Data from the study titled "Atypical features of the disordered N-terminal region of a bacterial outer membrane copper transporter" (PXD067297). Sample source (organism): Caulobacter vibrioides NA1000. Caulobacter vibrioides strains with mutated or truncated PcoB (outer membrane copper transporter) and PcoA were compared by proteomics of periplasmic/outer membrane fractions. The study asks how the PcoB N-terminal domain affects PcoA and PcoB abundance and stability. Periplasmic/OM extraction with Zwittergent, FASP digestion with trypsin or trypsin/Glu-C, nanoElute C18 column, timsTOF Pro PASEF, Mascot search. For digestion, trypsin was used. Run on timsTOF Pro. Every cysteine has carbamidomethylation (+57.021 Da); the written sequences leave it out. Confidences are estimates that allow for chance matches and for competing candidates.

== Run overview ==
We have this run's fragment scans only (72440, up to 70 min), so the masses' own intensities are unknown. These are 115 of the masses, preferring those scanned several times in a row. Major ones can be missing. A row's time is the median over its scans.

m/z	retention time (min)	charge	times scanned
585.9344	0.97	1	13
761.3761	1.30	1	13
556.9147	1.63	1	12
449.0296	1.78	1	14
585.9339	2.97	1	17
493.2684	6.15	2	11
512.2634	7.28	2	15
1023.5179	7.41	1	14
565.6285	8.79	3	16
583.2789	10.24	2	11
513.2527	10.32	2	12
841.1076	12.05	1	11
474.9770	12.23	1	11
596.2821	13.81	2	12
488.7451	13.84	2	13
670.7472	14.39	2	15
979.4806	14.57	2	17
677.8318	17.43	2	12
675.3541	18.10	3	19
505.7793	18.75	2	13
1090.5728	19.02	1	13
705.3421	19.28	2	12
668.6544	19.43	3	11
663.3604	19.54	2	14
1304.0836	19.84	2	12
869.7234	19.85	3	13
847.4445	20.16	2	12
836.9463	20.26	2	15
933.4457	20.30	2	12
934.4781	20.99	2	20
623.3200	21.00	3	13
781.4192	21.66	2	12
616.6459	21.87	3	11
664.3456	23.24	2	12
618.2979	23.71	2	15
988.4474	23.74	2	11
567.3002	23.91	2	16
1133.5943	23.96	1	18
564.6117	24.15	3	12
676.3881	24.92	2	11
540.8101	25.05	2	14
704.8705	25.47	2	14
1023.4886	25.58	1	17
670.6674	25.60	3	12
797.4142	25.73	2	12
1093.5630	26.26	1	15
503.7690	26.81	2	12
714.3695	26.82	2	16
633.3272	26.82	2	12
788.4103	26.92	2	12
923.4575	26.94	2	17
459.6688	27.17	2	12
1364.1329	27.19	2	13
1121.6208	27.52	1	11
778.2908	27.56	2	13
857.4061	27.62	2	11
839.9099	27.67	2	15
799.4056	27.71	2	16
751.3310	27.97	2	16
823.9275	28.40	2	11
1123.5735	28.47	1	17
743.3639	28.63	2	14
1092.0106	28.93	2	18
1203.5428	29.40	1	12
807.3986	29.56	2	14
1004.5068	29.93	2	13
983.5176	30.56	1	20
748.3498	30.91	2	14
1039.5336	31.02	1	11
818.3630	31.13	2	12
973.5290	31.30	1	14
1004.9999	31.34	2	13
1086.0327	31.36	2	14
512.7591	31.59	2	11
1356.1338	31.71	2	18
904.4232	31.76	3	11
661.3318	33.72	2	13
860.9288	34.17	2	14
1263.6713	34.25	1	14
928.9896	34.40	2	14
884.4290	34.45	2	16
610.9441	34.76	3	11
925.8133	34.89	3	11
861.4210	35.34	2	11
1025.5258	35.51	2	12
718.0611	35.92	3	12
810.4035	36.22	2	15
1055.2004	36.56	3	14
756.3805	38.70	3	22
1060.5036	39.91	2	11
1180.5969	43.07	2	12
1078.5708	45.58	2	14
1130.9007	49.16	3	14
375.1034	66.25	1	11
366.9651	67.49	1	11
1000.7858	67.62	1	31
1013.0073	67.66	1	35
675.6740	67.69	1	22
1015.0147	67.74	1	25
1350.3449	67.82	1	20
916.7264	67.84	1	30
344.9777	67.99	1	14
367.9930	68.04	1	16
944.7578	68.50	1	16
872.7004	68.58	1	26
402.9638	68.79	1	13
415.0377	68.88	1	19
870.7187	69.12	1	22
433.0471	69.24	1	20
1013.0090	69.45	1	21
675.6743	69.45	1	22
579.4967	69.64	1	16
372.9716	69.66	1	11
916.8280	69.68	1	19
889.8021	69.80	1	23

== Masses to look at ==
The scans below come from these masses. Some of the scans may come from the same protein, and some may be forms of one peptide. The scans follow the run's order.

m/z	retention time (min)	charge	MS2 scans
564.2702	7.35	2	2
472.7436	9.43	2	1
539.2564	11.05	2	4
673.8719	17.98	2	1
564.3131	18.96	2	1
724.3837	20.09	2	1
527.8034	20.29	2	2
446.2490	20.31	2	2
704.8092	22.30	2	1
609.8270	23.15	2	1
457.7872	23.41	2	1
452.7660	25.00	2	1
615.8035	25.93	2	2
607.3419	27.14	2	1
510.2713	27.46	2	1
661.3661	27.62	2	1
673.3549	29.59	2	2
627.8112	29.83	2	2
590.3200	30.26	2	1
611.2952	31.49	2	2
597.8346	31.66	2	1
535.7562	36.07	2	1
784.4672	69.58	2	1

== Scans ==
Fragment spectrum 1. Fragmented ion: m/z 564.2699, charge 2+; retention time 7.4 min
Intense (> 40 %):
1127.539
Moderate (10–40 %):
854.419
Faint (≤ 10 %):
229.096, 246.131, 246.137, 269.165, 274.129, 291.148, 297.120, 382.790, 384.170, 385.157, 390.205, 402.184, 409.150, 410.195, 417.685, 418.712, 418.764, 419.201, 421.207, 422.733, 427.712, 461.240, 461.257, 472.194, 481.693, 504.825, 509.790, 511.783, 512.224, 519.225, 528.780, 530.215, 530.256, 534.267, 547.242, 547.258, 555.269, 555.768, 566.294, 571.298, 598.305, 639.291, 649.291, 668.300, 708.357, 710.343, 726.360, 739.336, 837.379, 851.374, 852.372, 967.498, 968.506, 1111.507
Peaks accounted for: 384.170 is b3-H2O; 385.157 is b3-NH3; 390.205 is y3; 402.184 is b3; 417.685 is b7-H2O++; 418.712 is y7-H2O++; 419.201 is y7-NH3++; 427.712 is y7++; 461.240 is y4; 512.224 is b4-H2O; 555.269 is prec-H2O++; 598.305 is y5; 649.291 is b5-H2O; 708.357 is y6-H2O; 726.360 is y6; 837.379 is y7-NH3; 852.372 is b7; 854.419 is y7; 967.498 is y8
ID: CLQQHANTR
Assignment confidence: confident, 99%
Alternative assignments: none in contention

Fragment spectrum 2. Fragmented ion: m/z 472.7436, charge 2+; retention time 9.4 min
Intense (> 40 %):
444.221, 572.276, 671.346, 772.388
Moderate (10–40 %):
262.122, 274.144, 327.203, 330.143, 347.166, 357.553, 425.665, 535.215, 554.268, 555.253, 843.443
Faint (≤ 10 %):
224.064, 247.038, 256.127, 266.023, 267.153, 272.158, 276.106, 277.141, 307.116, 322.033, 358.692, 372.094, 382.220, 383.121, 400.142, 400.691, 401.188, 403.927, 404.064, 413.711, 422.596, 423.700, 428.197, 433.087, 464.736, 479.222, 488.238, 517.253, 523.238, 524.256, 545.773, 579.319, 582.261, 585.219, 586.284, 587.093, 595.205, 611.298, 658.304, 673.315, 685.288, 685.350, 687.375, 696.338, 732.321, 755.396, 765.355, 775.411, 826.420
Peaks accounted for: 256.127 is b3-H2O; 272.158 is int ATV; 274.144 is b3; 330.143 is y3-NH3; 347.166 is y3; 413.711 is y8-NH3++; 444.221 is y4; 554.268 is y5-H2O; 555.253 is y5-NH3; 572.276 is y5; 671.346 is y6; 772.388 is y7; 826.420 is y8-NH3; 843.443 is y8
ID: TATVQPDGR
Assignment confidence: confident, 99%
Alternative assignments: none in contention

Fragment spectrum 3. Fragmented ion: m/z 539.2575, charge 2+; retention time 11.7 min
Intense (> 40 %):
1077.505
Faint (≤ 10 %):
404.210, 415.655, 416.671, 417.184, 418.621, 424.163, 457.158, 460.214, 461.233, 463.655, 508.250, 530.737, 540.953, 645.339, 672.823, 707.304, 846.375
Peaks accounted for: 530.737 is prec-NH3++; 707.304 is y6; 846.375 is b7; 1077.505 is prec
ID: RVDSWSDGR
Assignment confidence: probable, 90%
Alternative assignments: none in contention

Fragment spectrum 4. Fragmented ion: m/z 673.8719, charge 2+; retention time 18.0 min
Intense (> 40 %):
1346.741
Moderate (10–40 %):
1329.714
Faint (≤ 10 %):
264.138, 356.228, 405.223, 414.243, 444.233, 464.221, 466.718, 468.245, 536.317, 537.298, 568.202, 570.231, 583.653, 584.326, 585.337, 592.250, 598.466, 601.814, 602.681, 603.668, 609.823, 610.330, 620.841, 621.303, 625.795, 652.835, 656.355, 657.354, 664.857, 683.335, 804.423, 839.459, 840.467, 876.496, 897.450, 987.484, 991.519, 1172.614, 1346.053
Peaks accounted for: 356.228 is b3; 536.317 is y4; 609.823 is y10++; 664.857 is prec-H2O++; 683.335 is b6; 876.496 is y7; 991.519 is y8; 1172.614 is b10; 1346.741 is prec
ID: KQVDPDKTLFR
Assignment confidence: probable, 90%
Alternative assignments: none in contention

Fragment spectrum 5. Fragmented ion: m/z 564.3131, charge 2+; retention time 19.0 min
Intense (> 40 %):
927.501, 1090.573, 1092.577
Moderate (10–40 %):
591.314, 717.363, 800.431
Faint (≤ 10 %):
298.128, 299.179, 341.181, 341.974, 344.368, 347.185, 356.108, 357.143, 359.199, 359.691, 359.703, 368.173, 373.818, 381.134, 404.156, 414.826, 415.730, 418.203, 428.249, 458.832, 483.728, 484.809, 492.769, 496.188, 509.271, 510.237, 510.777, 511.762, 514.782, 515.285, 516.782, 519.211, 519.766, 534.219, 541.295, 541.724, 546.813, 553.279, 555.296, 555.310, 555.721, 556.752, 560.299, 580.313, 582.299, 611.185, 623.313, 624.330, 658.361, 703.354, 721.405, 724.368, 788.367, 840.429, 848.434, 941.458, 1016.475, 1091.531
Peaks accounted for: 415.730 is y8++; 509.271 is y5; 514.782 is y10++; 515.285 is y10++ isotope; 555.310 is prec-H2O++; 580.313 is y6; 658.361 is b7-H2O; 717.363 is y7; 927.501 is y9
ID: VTPLHAGFTGK
Assignment confidence: confident, 99%
Alternative assignments: none in contention

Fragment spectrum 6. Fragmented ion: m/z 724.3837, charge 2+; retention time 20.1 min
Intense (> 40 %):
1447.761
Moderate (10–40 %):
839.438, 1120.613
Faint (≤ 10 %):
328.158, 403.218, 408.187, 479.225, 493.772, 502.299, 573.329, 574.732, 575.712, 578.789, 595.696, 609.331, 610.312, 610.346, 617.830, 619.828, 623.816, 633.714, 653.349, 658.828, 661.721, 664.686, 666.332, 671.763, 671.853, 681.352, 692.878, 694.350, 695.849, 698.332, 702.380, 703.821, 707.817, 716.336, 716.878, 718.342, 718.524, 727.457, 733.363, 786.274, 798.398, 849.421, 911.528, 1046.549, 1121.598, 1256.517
Peaks accounted for: 328.158 is b4; 408.187 is b5-NH3; 479.225 is b6-NH3; 502.299 is y4; 573.329 is y5; 609.331 is b7; 617.830 is y11++; 653.349 is y12++; 702.380 is y6; 839.438 is y7; 1120.613 is y10; 1447.761 is prec
ID: AAANPALHEAVIDR
Assignment confidence: confident, 99%
Alternative assignments: none in contention

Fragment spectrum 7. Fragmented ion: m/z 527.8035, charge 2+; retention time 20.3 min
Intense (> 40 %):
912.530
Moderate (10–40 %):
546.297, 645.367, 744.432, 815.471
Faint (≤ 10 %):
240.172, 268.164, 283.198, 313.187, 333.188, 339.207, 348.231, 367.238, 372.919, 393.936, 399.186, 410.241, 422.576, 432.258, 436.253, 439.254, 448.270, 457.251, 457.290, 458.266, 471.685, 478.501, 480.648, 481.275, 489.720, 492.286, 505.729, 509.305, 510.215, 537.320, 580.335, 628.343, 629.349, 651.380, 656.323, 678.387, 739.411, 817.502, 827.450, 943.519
Peaks accounted for: 268.164 is int PAV; 313.187 is int VVN; 333.188 is y3; 410.241 is b5; 432.258 is y4; 481.275 is int PAVVN; 492.286 is y10++; 509.305 is b6; 546.297 is y5; 628.343 is y6-NH3; 645.367 is y6; 744.432 is y7; 815.471 is y8; 912.530 is y9
ID: AAPAVVNVASR
Assignment confidence: confident, 99%
Alternative assignments: none in contention

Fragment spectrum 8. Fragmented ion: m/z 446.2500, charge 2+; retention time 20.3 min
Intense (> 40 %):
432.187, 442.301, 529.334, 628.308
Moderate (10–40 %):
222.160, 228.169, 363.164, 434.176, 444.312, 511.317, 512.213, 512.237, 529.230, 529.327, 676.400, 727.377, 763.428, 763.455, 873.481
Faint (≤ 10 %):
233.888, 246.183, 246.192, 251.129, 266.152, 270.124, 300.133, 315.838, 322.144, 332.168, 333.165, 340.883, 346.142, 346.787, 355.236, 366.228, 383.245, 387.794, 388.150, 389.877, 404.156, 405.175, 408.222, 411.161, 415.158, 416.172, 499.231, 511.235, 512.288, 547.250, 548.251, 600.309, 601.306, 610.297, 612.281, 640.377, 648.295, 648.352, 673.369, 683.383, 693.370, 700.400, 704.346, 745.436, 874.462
Peaks accounted for: 228.169 is y2-H2O; 246.183 is y2; 346.142 is b3-NH3; 363.164 is b3; 432.187 is b4-H2O; 442.301 is y4; 511.317 is y5-H2O; 529.334 is y5; 547.250 is b5; 628.308 is b6-H2O; 676.400 is y6; 727.377 is b7-H2O; 763.428 is y7
ID: QSFSPVVK
Assignment confidence: confident, 99%
Alternative assignments: none in contention

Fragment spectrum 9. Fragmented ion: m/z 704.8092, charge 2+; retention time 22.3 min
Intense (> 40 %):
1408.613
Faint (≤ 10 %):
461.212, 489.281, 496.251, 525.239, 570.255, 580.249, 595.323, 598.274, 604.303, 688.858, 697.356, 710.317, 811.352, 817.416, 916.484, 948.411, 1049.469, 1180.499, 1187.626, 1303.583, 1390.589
Peaks accounted for: 461.212 is b4; 525.239 is y9++; 580.249 is b5-H2O; 598.274 is b5; 710.317 is y6; 811.352 is y7; 948.411 is y8; 1049.469 is y9; 1180.499 is y10
ID: DLMTHTSGFEDR
Assignment confidence: probable, 90%
Alternative assignments: none in contention

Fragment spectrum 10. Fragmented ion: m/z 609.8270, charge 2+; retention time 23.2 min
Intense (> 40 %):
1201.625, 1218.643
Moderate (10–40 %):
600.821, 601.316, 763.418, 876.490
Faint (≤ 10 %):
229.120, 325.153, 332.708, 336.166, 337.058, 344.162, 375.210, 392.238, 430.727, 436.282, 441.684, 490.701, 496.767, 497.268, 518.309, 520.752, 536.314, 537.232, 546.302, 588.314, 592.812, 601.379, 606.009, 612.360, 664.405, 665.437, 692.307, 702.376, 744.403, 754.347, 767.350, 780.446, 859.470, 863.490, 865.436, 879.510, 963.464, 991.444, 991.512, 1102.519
Compared with scan 4, this peptide measures about 128.09 Da lighter. Shared peaks include that scan's y4, y7 and y8.
Peaks accounted for: 332.708 is y5++; 518.309 is y4-H2O; 536.314 is y4; 600.821 is prec-H2O++; 664.405 is y5; 702.376 is int PDKTLF; 767.350 is b7-NH3; 876.490 is y7; 991.512 is y8; 1218.643 is prec
ID: QVDPDKTLFR
Assignment confidence: probable, 90%
Alternative assignments: none in contention

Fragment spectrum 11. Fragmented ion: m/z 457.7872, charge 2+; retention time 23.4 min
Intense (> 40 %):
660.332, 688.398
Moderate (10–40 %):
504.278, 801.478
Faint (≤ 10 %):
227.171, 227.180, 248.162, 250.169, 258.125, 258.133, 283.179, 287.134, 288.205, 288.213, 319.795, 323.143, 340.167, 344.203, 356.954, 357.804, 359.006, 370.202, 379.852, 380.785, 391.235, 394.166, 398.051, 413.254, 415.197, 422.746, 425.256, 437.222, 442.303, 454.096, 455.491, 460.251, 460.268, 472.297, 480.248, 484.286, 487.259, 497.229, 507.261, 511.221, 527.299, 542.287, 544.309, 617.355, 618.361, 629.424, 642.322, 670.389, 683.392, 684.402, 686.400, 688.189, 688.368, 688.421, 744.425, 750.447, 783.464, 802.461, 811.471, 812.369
Peaks accounted for: 248.162 is y2; 487.259 is y5-NH3; 504.278 is y5; 617.355 is y6; 670.389 is y7-H2O; 688.398 is y7; 750.447 is b8-H2O; 783.464 is y8-H2O; 801.478 is y8
ID: ILAINAATK
Assignment confidence: confident, 99%
Alternative assignments: none in contention

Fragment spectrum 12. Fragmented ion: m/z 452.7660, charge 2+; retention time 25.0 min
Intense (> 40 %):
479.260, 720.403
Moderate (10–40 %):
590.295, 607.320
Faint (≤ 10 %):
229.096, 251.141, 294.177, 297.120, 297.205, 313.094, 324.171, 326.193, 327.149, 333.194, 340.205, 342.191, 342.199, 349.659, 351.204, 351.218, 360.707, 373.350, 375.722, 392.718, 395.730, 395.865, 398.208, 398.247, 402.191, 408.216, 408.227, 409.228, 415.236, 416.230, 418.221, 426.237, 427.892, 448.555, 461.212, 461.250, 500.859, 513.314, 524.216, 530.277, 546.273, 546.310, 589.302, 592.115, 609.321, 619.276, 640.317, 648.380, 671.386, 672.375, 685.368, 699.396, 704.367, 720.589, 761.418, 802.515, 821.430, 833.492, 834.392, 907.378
Peaks accounted for: 294.177 is y2; 333.194 is y3-H2O; 351.204 is y3; 360.707 is y7++; 408.227 is y4; 479.260 is y5; 590.295 is y6-NH3; 607.320 is y6; 720.403 is y7; 833.492 is y8
ID: AIIQAGGFK
Assignment confidence: confident, 99%
Alternative assignments: none in contention

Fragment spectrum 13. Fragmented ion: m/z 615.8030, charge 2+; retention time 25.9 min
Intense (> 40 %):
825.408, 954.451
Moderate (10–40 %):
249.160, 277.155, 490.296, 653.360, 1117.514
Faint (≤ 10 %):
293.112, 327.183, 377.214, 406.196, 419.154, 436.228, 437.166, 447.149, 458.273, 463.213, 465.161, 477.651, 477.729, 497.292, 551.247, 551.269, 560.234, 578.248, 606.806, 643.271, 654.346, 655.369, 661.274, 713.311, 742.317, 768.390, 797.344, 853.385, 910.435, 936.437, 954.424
Peaks accounted for: 249.160 is a2; 277.155 is b2; 293.112 is int YE; 327.183 is y5++; 377.214 is y3; 406.196 is b3; 463.213 is b4; 465.161 is int YEGD; 477.729 is y8++; 490.296 is y4; 560.234 is b5-H2O; 578.248 is b5; 653.360 is y5; 768.390 is y6; 825.408 is y7; 936.437 is y8-H2O; 954.451 is y8; 1117.514 is y9
ID: LYEGDYLTTR
Assignment confidence: confident, 99%
Alternative assignments: none in contention

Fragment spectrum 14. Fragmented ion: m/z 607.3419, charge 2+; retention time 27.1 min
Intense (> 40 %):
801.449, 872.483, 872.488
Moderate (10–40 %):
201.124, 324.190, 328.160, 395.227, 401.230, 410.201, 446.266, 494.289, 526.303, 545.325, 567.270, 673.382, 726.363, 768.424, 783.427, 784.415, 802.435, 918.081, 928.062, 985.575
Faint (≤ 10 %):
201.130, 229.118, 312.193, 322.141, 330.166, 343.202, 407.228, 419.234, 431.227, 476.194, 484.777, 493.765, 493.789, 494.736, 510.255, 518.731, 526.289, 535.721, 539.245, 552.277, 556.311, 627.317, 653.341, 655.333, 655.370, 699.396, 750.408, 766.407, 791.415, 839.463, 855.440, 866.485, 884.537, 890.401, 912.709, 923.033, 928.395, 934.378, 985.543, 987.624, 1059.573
Peaks accounted for: 201.124 is a2; 229.118 is b2; 324.190 is b3-H2O; 328.160 is int AQQ; 395.227 is b4-H2O; 401.230 is y7++; 446.266 is y4; 484.777 is y9-NH3++; 545.325 is y5; 655.370 is y6-H2O; 673.382 is y6; 750.408 is b7-H2O; 768.424 is b7; 783.427 is y7-H2O; 784.415 is y7-NH3; 801.449 is y7; 855.440 is y8-NH3; 872.483 is y8; 985.575 is y9
ID: EVLAQQVDLAK
Assignment confidence: confident, 99%
Alternative assignments: none in contention

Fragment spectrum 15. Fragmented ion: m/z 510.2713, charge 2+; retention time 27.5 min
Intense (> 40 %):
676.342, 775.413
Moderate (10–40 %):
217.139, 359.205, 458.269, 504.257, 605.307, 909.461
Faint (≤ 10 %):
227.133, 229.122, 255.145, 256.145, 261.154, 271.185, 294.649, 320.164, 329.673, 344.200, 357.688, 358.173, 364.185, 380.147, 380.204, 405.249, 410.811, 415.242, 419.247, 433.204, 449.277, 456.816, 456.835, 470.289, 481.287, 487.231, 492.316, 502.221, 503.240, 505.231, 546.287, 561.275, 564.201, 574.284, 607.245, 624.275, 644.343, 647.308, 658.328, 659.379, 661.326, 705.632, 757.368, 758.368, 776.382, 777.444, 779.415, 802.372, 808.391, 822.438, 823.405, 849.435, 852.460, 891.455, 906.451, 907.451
Peaks accounted for: 217.139 is a2; 329.673 is y6-H2O++; 344.200 is b3; 415.242 is b4; 487.231 is y4-NH3; 504.257 is y4; 605.307 is y5; 658.328 is y6-H2O; 676.342 is y6; 775.413 is y7; 906.451 is y8
ID: LMVATPTMR
Assignment confidence: confident, 99%
Alternative assignments: none in contention

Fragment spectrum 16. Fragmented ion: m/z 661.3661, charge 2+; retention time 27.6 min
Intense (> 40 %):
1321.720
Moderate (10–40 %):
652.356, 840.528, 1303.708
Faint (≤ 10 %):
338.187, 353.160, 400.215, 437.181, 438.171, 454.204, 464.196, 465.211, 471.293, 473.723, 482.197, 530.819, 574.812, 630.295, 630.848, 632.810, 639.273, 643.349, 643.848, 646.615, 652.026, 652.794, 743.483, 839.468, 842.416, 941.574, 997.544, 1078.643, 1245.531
Peaks accounted for: 454.204 is a5; 464.196 is b5-H2O; 471.293 is y9++; 482.197 is b5; 530.819 is y10-H2O++; 652.356 is prec-H2O++; 743.483 is y7; 840.528 is y8; 941.574 is y9; 1078.643 is y10; 1321.720 is prec
ID: AGDHTPVVSIGLR
Assignment confidence: probable, 90%
Alternative assignments: none in contention

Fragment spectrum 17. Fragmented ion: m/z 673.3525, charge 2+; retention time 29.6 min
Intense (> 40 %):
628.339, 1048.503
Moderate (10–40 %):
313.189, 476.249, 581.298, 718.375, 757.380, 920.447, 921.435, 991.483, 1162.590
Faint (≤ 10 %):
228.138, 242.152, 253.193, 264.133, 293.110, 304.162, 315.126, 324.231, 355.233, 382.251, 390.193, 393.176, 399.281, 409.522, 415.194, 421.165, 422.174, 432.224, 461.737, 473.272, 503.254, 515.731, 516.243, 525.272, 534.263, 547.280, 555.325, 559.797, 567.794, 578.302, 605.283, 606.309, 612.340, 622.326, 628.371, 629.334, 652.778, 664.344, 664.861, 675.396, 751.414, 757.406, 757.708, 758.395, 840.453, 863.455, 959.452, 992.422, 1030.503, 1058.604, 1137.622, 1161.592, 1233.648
Peaks accounted for: 242.152 is int AIG; 293.110 is int YE; 304.162 is y2; 313.189 is int AIGA; 355.233 is b4; 415.194 is y3-NH3; 432.224 is y3; 516.243 is y9-NH3++; 581.298 is y10++; 628.339 is y5; 718.375 is b7; 757.380 is y6; 920.447 is y7; 991.483 is y8; 1030.503 is y9-H2O; 1048.503 is y9; 1161.592 is y10
ID: LAIGAYEPVQER
Assignment confidence: probable, 90%
Alternative assignments: none in contention

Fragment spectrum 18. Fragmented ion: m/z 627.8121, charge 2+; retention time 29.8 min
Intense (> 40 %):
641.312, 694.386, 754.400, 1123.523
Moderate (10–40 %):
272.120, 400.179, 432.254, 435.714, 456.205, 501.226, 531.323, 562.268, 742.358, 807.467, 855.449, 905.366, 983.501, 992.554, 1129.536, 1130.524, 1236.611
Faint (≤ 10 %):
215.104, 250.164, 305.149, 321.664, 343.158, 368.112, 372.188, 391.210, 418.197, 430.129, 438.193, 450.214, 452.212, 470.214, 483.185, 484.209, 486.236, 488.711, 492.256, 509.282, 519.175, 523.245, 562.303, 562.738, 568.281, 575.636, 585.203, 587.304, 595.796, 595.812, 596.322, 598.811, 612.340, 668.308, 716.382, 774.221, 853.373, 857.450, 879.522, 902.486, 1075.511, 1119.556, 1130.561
Peaks accounted for: 432.254 is y4; 531.323 is y5; 595.812 is prec-CH4SO++; 694.386 is y6; 807.467 is y7; 992.554 is y9
ID: M[Oxidation]DNALYVGLSR
Assignment confidence: probable, 90%
Alternative assignments: none in contention

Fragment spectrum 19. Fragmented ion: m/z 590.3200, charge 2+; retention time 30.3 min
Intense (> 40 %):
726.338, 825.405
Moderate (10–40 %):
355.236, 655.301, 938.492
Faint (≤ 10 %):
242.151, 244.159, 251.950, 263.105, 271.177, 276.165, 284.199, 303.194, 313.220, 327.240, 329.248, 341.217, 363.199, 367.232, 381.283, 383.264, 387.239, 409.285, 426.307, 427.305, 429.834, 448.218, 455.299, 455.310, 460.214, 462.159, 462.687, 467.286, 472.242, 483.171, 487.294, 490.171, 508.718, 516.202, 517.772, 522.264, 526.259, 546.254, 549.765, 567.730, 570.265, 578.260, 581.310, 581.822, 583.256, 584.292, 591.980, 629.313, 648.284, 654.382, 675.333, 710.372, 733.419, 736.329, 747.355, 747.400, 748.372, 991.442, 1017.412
Peaks accounted for: 242.151 is b3; 276.165 is y2; 327.240 is a4; 355.236 is b4; 363.199 is y3; 383.264 is int GLLV; 517.772 is y9-NH3++; 526.259 is y4; 581.310 is prec-H2O++; 654.382 is b7; 655.301 is y5; 726.338 is y6; 825.405 is y7; 938.492 is y8
ID: AGLLVAEYSTR
Assignment confidence: confident, 99%
Alternative assignments: none in contention

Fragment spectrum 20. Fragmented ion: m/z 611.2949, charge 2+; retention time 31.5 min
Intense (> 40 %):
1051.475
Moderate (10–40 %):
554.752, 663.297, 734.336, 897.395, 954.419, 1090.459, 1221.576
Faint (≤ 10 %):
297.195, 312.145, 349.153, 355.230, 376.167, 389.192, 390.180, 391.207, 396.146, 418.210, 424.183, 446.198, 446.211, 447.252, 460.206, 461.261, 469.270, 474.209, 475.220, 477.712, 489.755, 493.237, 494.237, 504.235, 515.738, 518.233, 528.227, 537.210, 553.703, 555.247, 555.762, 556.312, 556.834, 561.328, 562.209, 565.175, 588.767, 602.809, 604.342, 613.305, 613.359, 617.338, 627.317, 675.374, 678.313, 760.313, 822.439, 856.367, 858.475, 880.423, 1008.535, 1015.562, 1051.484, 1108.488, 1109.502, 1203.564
Peaks accounted for: 446.198 is int PGYAG; 477.712 is y8++; 554.752 is y10++; 663.297 is y5; 734.336 is y6; 897.395 is y7; 954.419 is y8; 1051.475 is y9; 1108.488 is y10; 1221.576 is prec
ID: IGPGYAGNWMR
Assignment confidence: confident, 99%
Alternative assignments: none in contention

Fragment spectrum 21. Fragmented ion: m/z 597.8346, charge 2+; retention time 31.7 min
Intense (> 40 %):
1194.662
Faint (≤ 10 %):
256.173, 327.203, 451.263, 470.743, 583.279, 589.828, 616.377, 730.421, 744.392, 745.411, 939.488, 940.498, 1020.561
Peaks accounted for: 256.173 is b2; 451.263 is y3; 744.392 is b6; 939.488 is y7; 940.498 is y7 isotope; 1020.561 is b8; 1194.662 is prec
ID: VRPLYDYLR
Assignment confidence: probable, 90%
Alternative assignments: none in contention

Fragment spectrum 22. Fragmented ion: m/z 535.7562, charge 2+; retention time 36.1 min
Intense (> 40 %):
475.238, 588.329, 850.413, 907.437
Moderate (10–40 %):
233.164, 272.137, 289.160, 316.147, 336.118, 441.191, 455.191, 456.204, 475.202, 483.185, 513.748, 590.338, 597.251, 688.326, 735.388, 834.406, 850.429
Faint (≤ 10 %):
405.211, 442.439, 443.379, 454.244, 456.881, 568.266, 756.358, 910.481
Peaks accounted for: 272.137 is y2-NH3; 289.160 is y2; 336.118 is b3; 455.191 is a4; 475.238 is y3; 483.185 is b4; 588.329 is y4; 735.388 is y5; 850.413 is y6; 907.437 is y7
ID: YGDFLWNR
Assignment confidence: confident, 99%
Alternative assignments: none in contention

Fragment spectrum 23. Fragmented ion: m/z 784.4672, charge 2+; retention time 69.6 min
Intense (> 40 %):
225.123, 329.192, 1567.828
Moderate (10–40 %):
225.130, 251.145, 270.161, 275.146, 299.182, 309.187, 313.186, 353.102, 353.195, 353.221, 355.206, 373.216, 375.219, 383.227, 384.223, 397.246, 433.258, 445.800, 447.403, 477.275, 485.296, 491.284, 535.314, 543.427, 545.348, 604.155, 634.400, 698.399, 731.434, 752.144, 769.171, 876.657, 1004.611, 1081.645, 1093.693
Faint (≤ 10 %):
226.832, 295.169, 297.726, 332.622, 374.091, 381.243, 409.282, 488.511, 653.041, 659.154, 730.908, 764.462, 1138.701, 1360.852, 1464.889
Peaks accounted for: nothing assigned
ID: unknown

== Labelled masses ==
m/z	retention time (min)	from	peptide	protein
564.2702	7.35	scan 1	CLQQHANTR	Uncharacterized protein (A0A0H3C5W5)
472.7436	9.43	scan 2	TATVQPDGR	hfsD
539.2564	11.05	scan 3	RVDSWSDGR	Penicillin-binding protein (A0A0H3CA22)
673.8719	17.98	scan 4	KQVDPDKTLFR	Penicillin-binding protein (A0A0H3CA22)
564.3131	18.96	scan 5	VTPLHAGFTGK	Glycosyltransferase family 99 protein WbsX (A0A0H3C4C1)
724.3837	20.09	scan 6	AAANPALHEAVIDR	DUF2336 domain-containing protein (A0A0H3CBC6)
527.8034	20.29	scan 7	AAPAVVNVASR	DegP/HtrA-family serine protease (A0A0H3C696)
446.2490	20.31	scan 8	QSFSPVVK	DegP/HtrA-family serine protease (A0A0H3C696)
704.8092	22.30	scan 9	DLMTHTSGFEDR	Penicillin-binding protein (A0A0H3CA22)
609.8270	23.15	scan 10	QVDPDKTLFR	Penicillin-binding protein (A0A0H3CA22)
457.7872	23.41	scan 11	ILAINAATK	O-antigen acetylase (A0A0H3C538)
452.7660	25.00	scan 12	AIIQAGGFK	hfsD
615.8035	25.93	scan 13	LYEGDYLTTR	Penicillin-binding protein (A0A0H3CA22)
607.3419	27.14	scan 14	EVLAQQVDLAK	Glycosyltransferase family 99 protein WbsX (A0A0H3C4C1)
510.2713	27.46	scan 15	LMVATPTMR	GT1-family glycosyltransferase (A0A0H3CEZ7)
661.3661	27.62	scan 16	AGDHTPVVSIGLR	coxC
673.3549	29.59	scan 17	LAIGAYEPVQER	GT1-family glycosyltransferase (A0A0H3CEZ7)
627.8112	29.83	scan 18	M[Oxidation]DNALYVGLSR	flgF
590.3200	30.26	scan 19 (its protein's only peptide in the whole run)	AGLLVAEYSTR	ruvC (rests on one peptide)
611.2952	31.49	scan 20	IGPGYAGNWMR	DegP/HtrA-family serine protease (A0A0H3C696)
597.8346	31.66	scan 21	VRPLYDYLR	Penicillin-binding protein (A0A0H3CA22)
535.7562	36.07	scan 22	YGDFLWNR	O-antigen acetylase (A0A0H3C538)
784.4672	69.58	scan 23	unknown	-

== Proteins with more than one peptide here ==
- Scans 2 and 12: 2 peptides of Polysaccharide secretin protein hfsD (hfsD, A0A0H3C9A5). These scans cover residues 77-85 and 156-164 of its 246 residues.
- Scans 3, 4, 9, 10, 13 and 21: 6 peptides of Penicillin-binding protein (CCNA_02190, A0A0H3CA22). These scans cover residues 144-154, 205-216, 229-237, 473-482 and 676-684 of its 712 residues.
- Scans 5 and 14: 2 peptides of Glycosyltransferase family 99 protein WbsX (CCNA_00669, A0A0H3C4C1). These scans cover residues 278-288 and 449-459 of its 818 residues.
- Scans 7, 8 and 20: 3 peptides of DegP/HtrA-family serine protease (CCNA_01341, A0A0H3C696). These scans cover residues 51-58, 60-70 and 417-427 of its 472 residues.
- Scans 11 and 22: 2 peptides of O-antigen acetylase (CCNA_00353, A0A0H3C538). These scans cover residues 72-79 and 299-307 of its 364 residues.
- Scans 15 and 17: 2 peptides of GT1-family glycosyltransferase (CCNA_03455, A0A0H3CEZ7). These scans cover residues 56-67 and 136-144 of its 363 residues.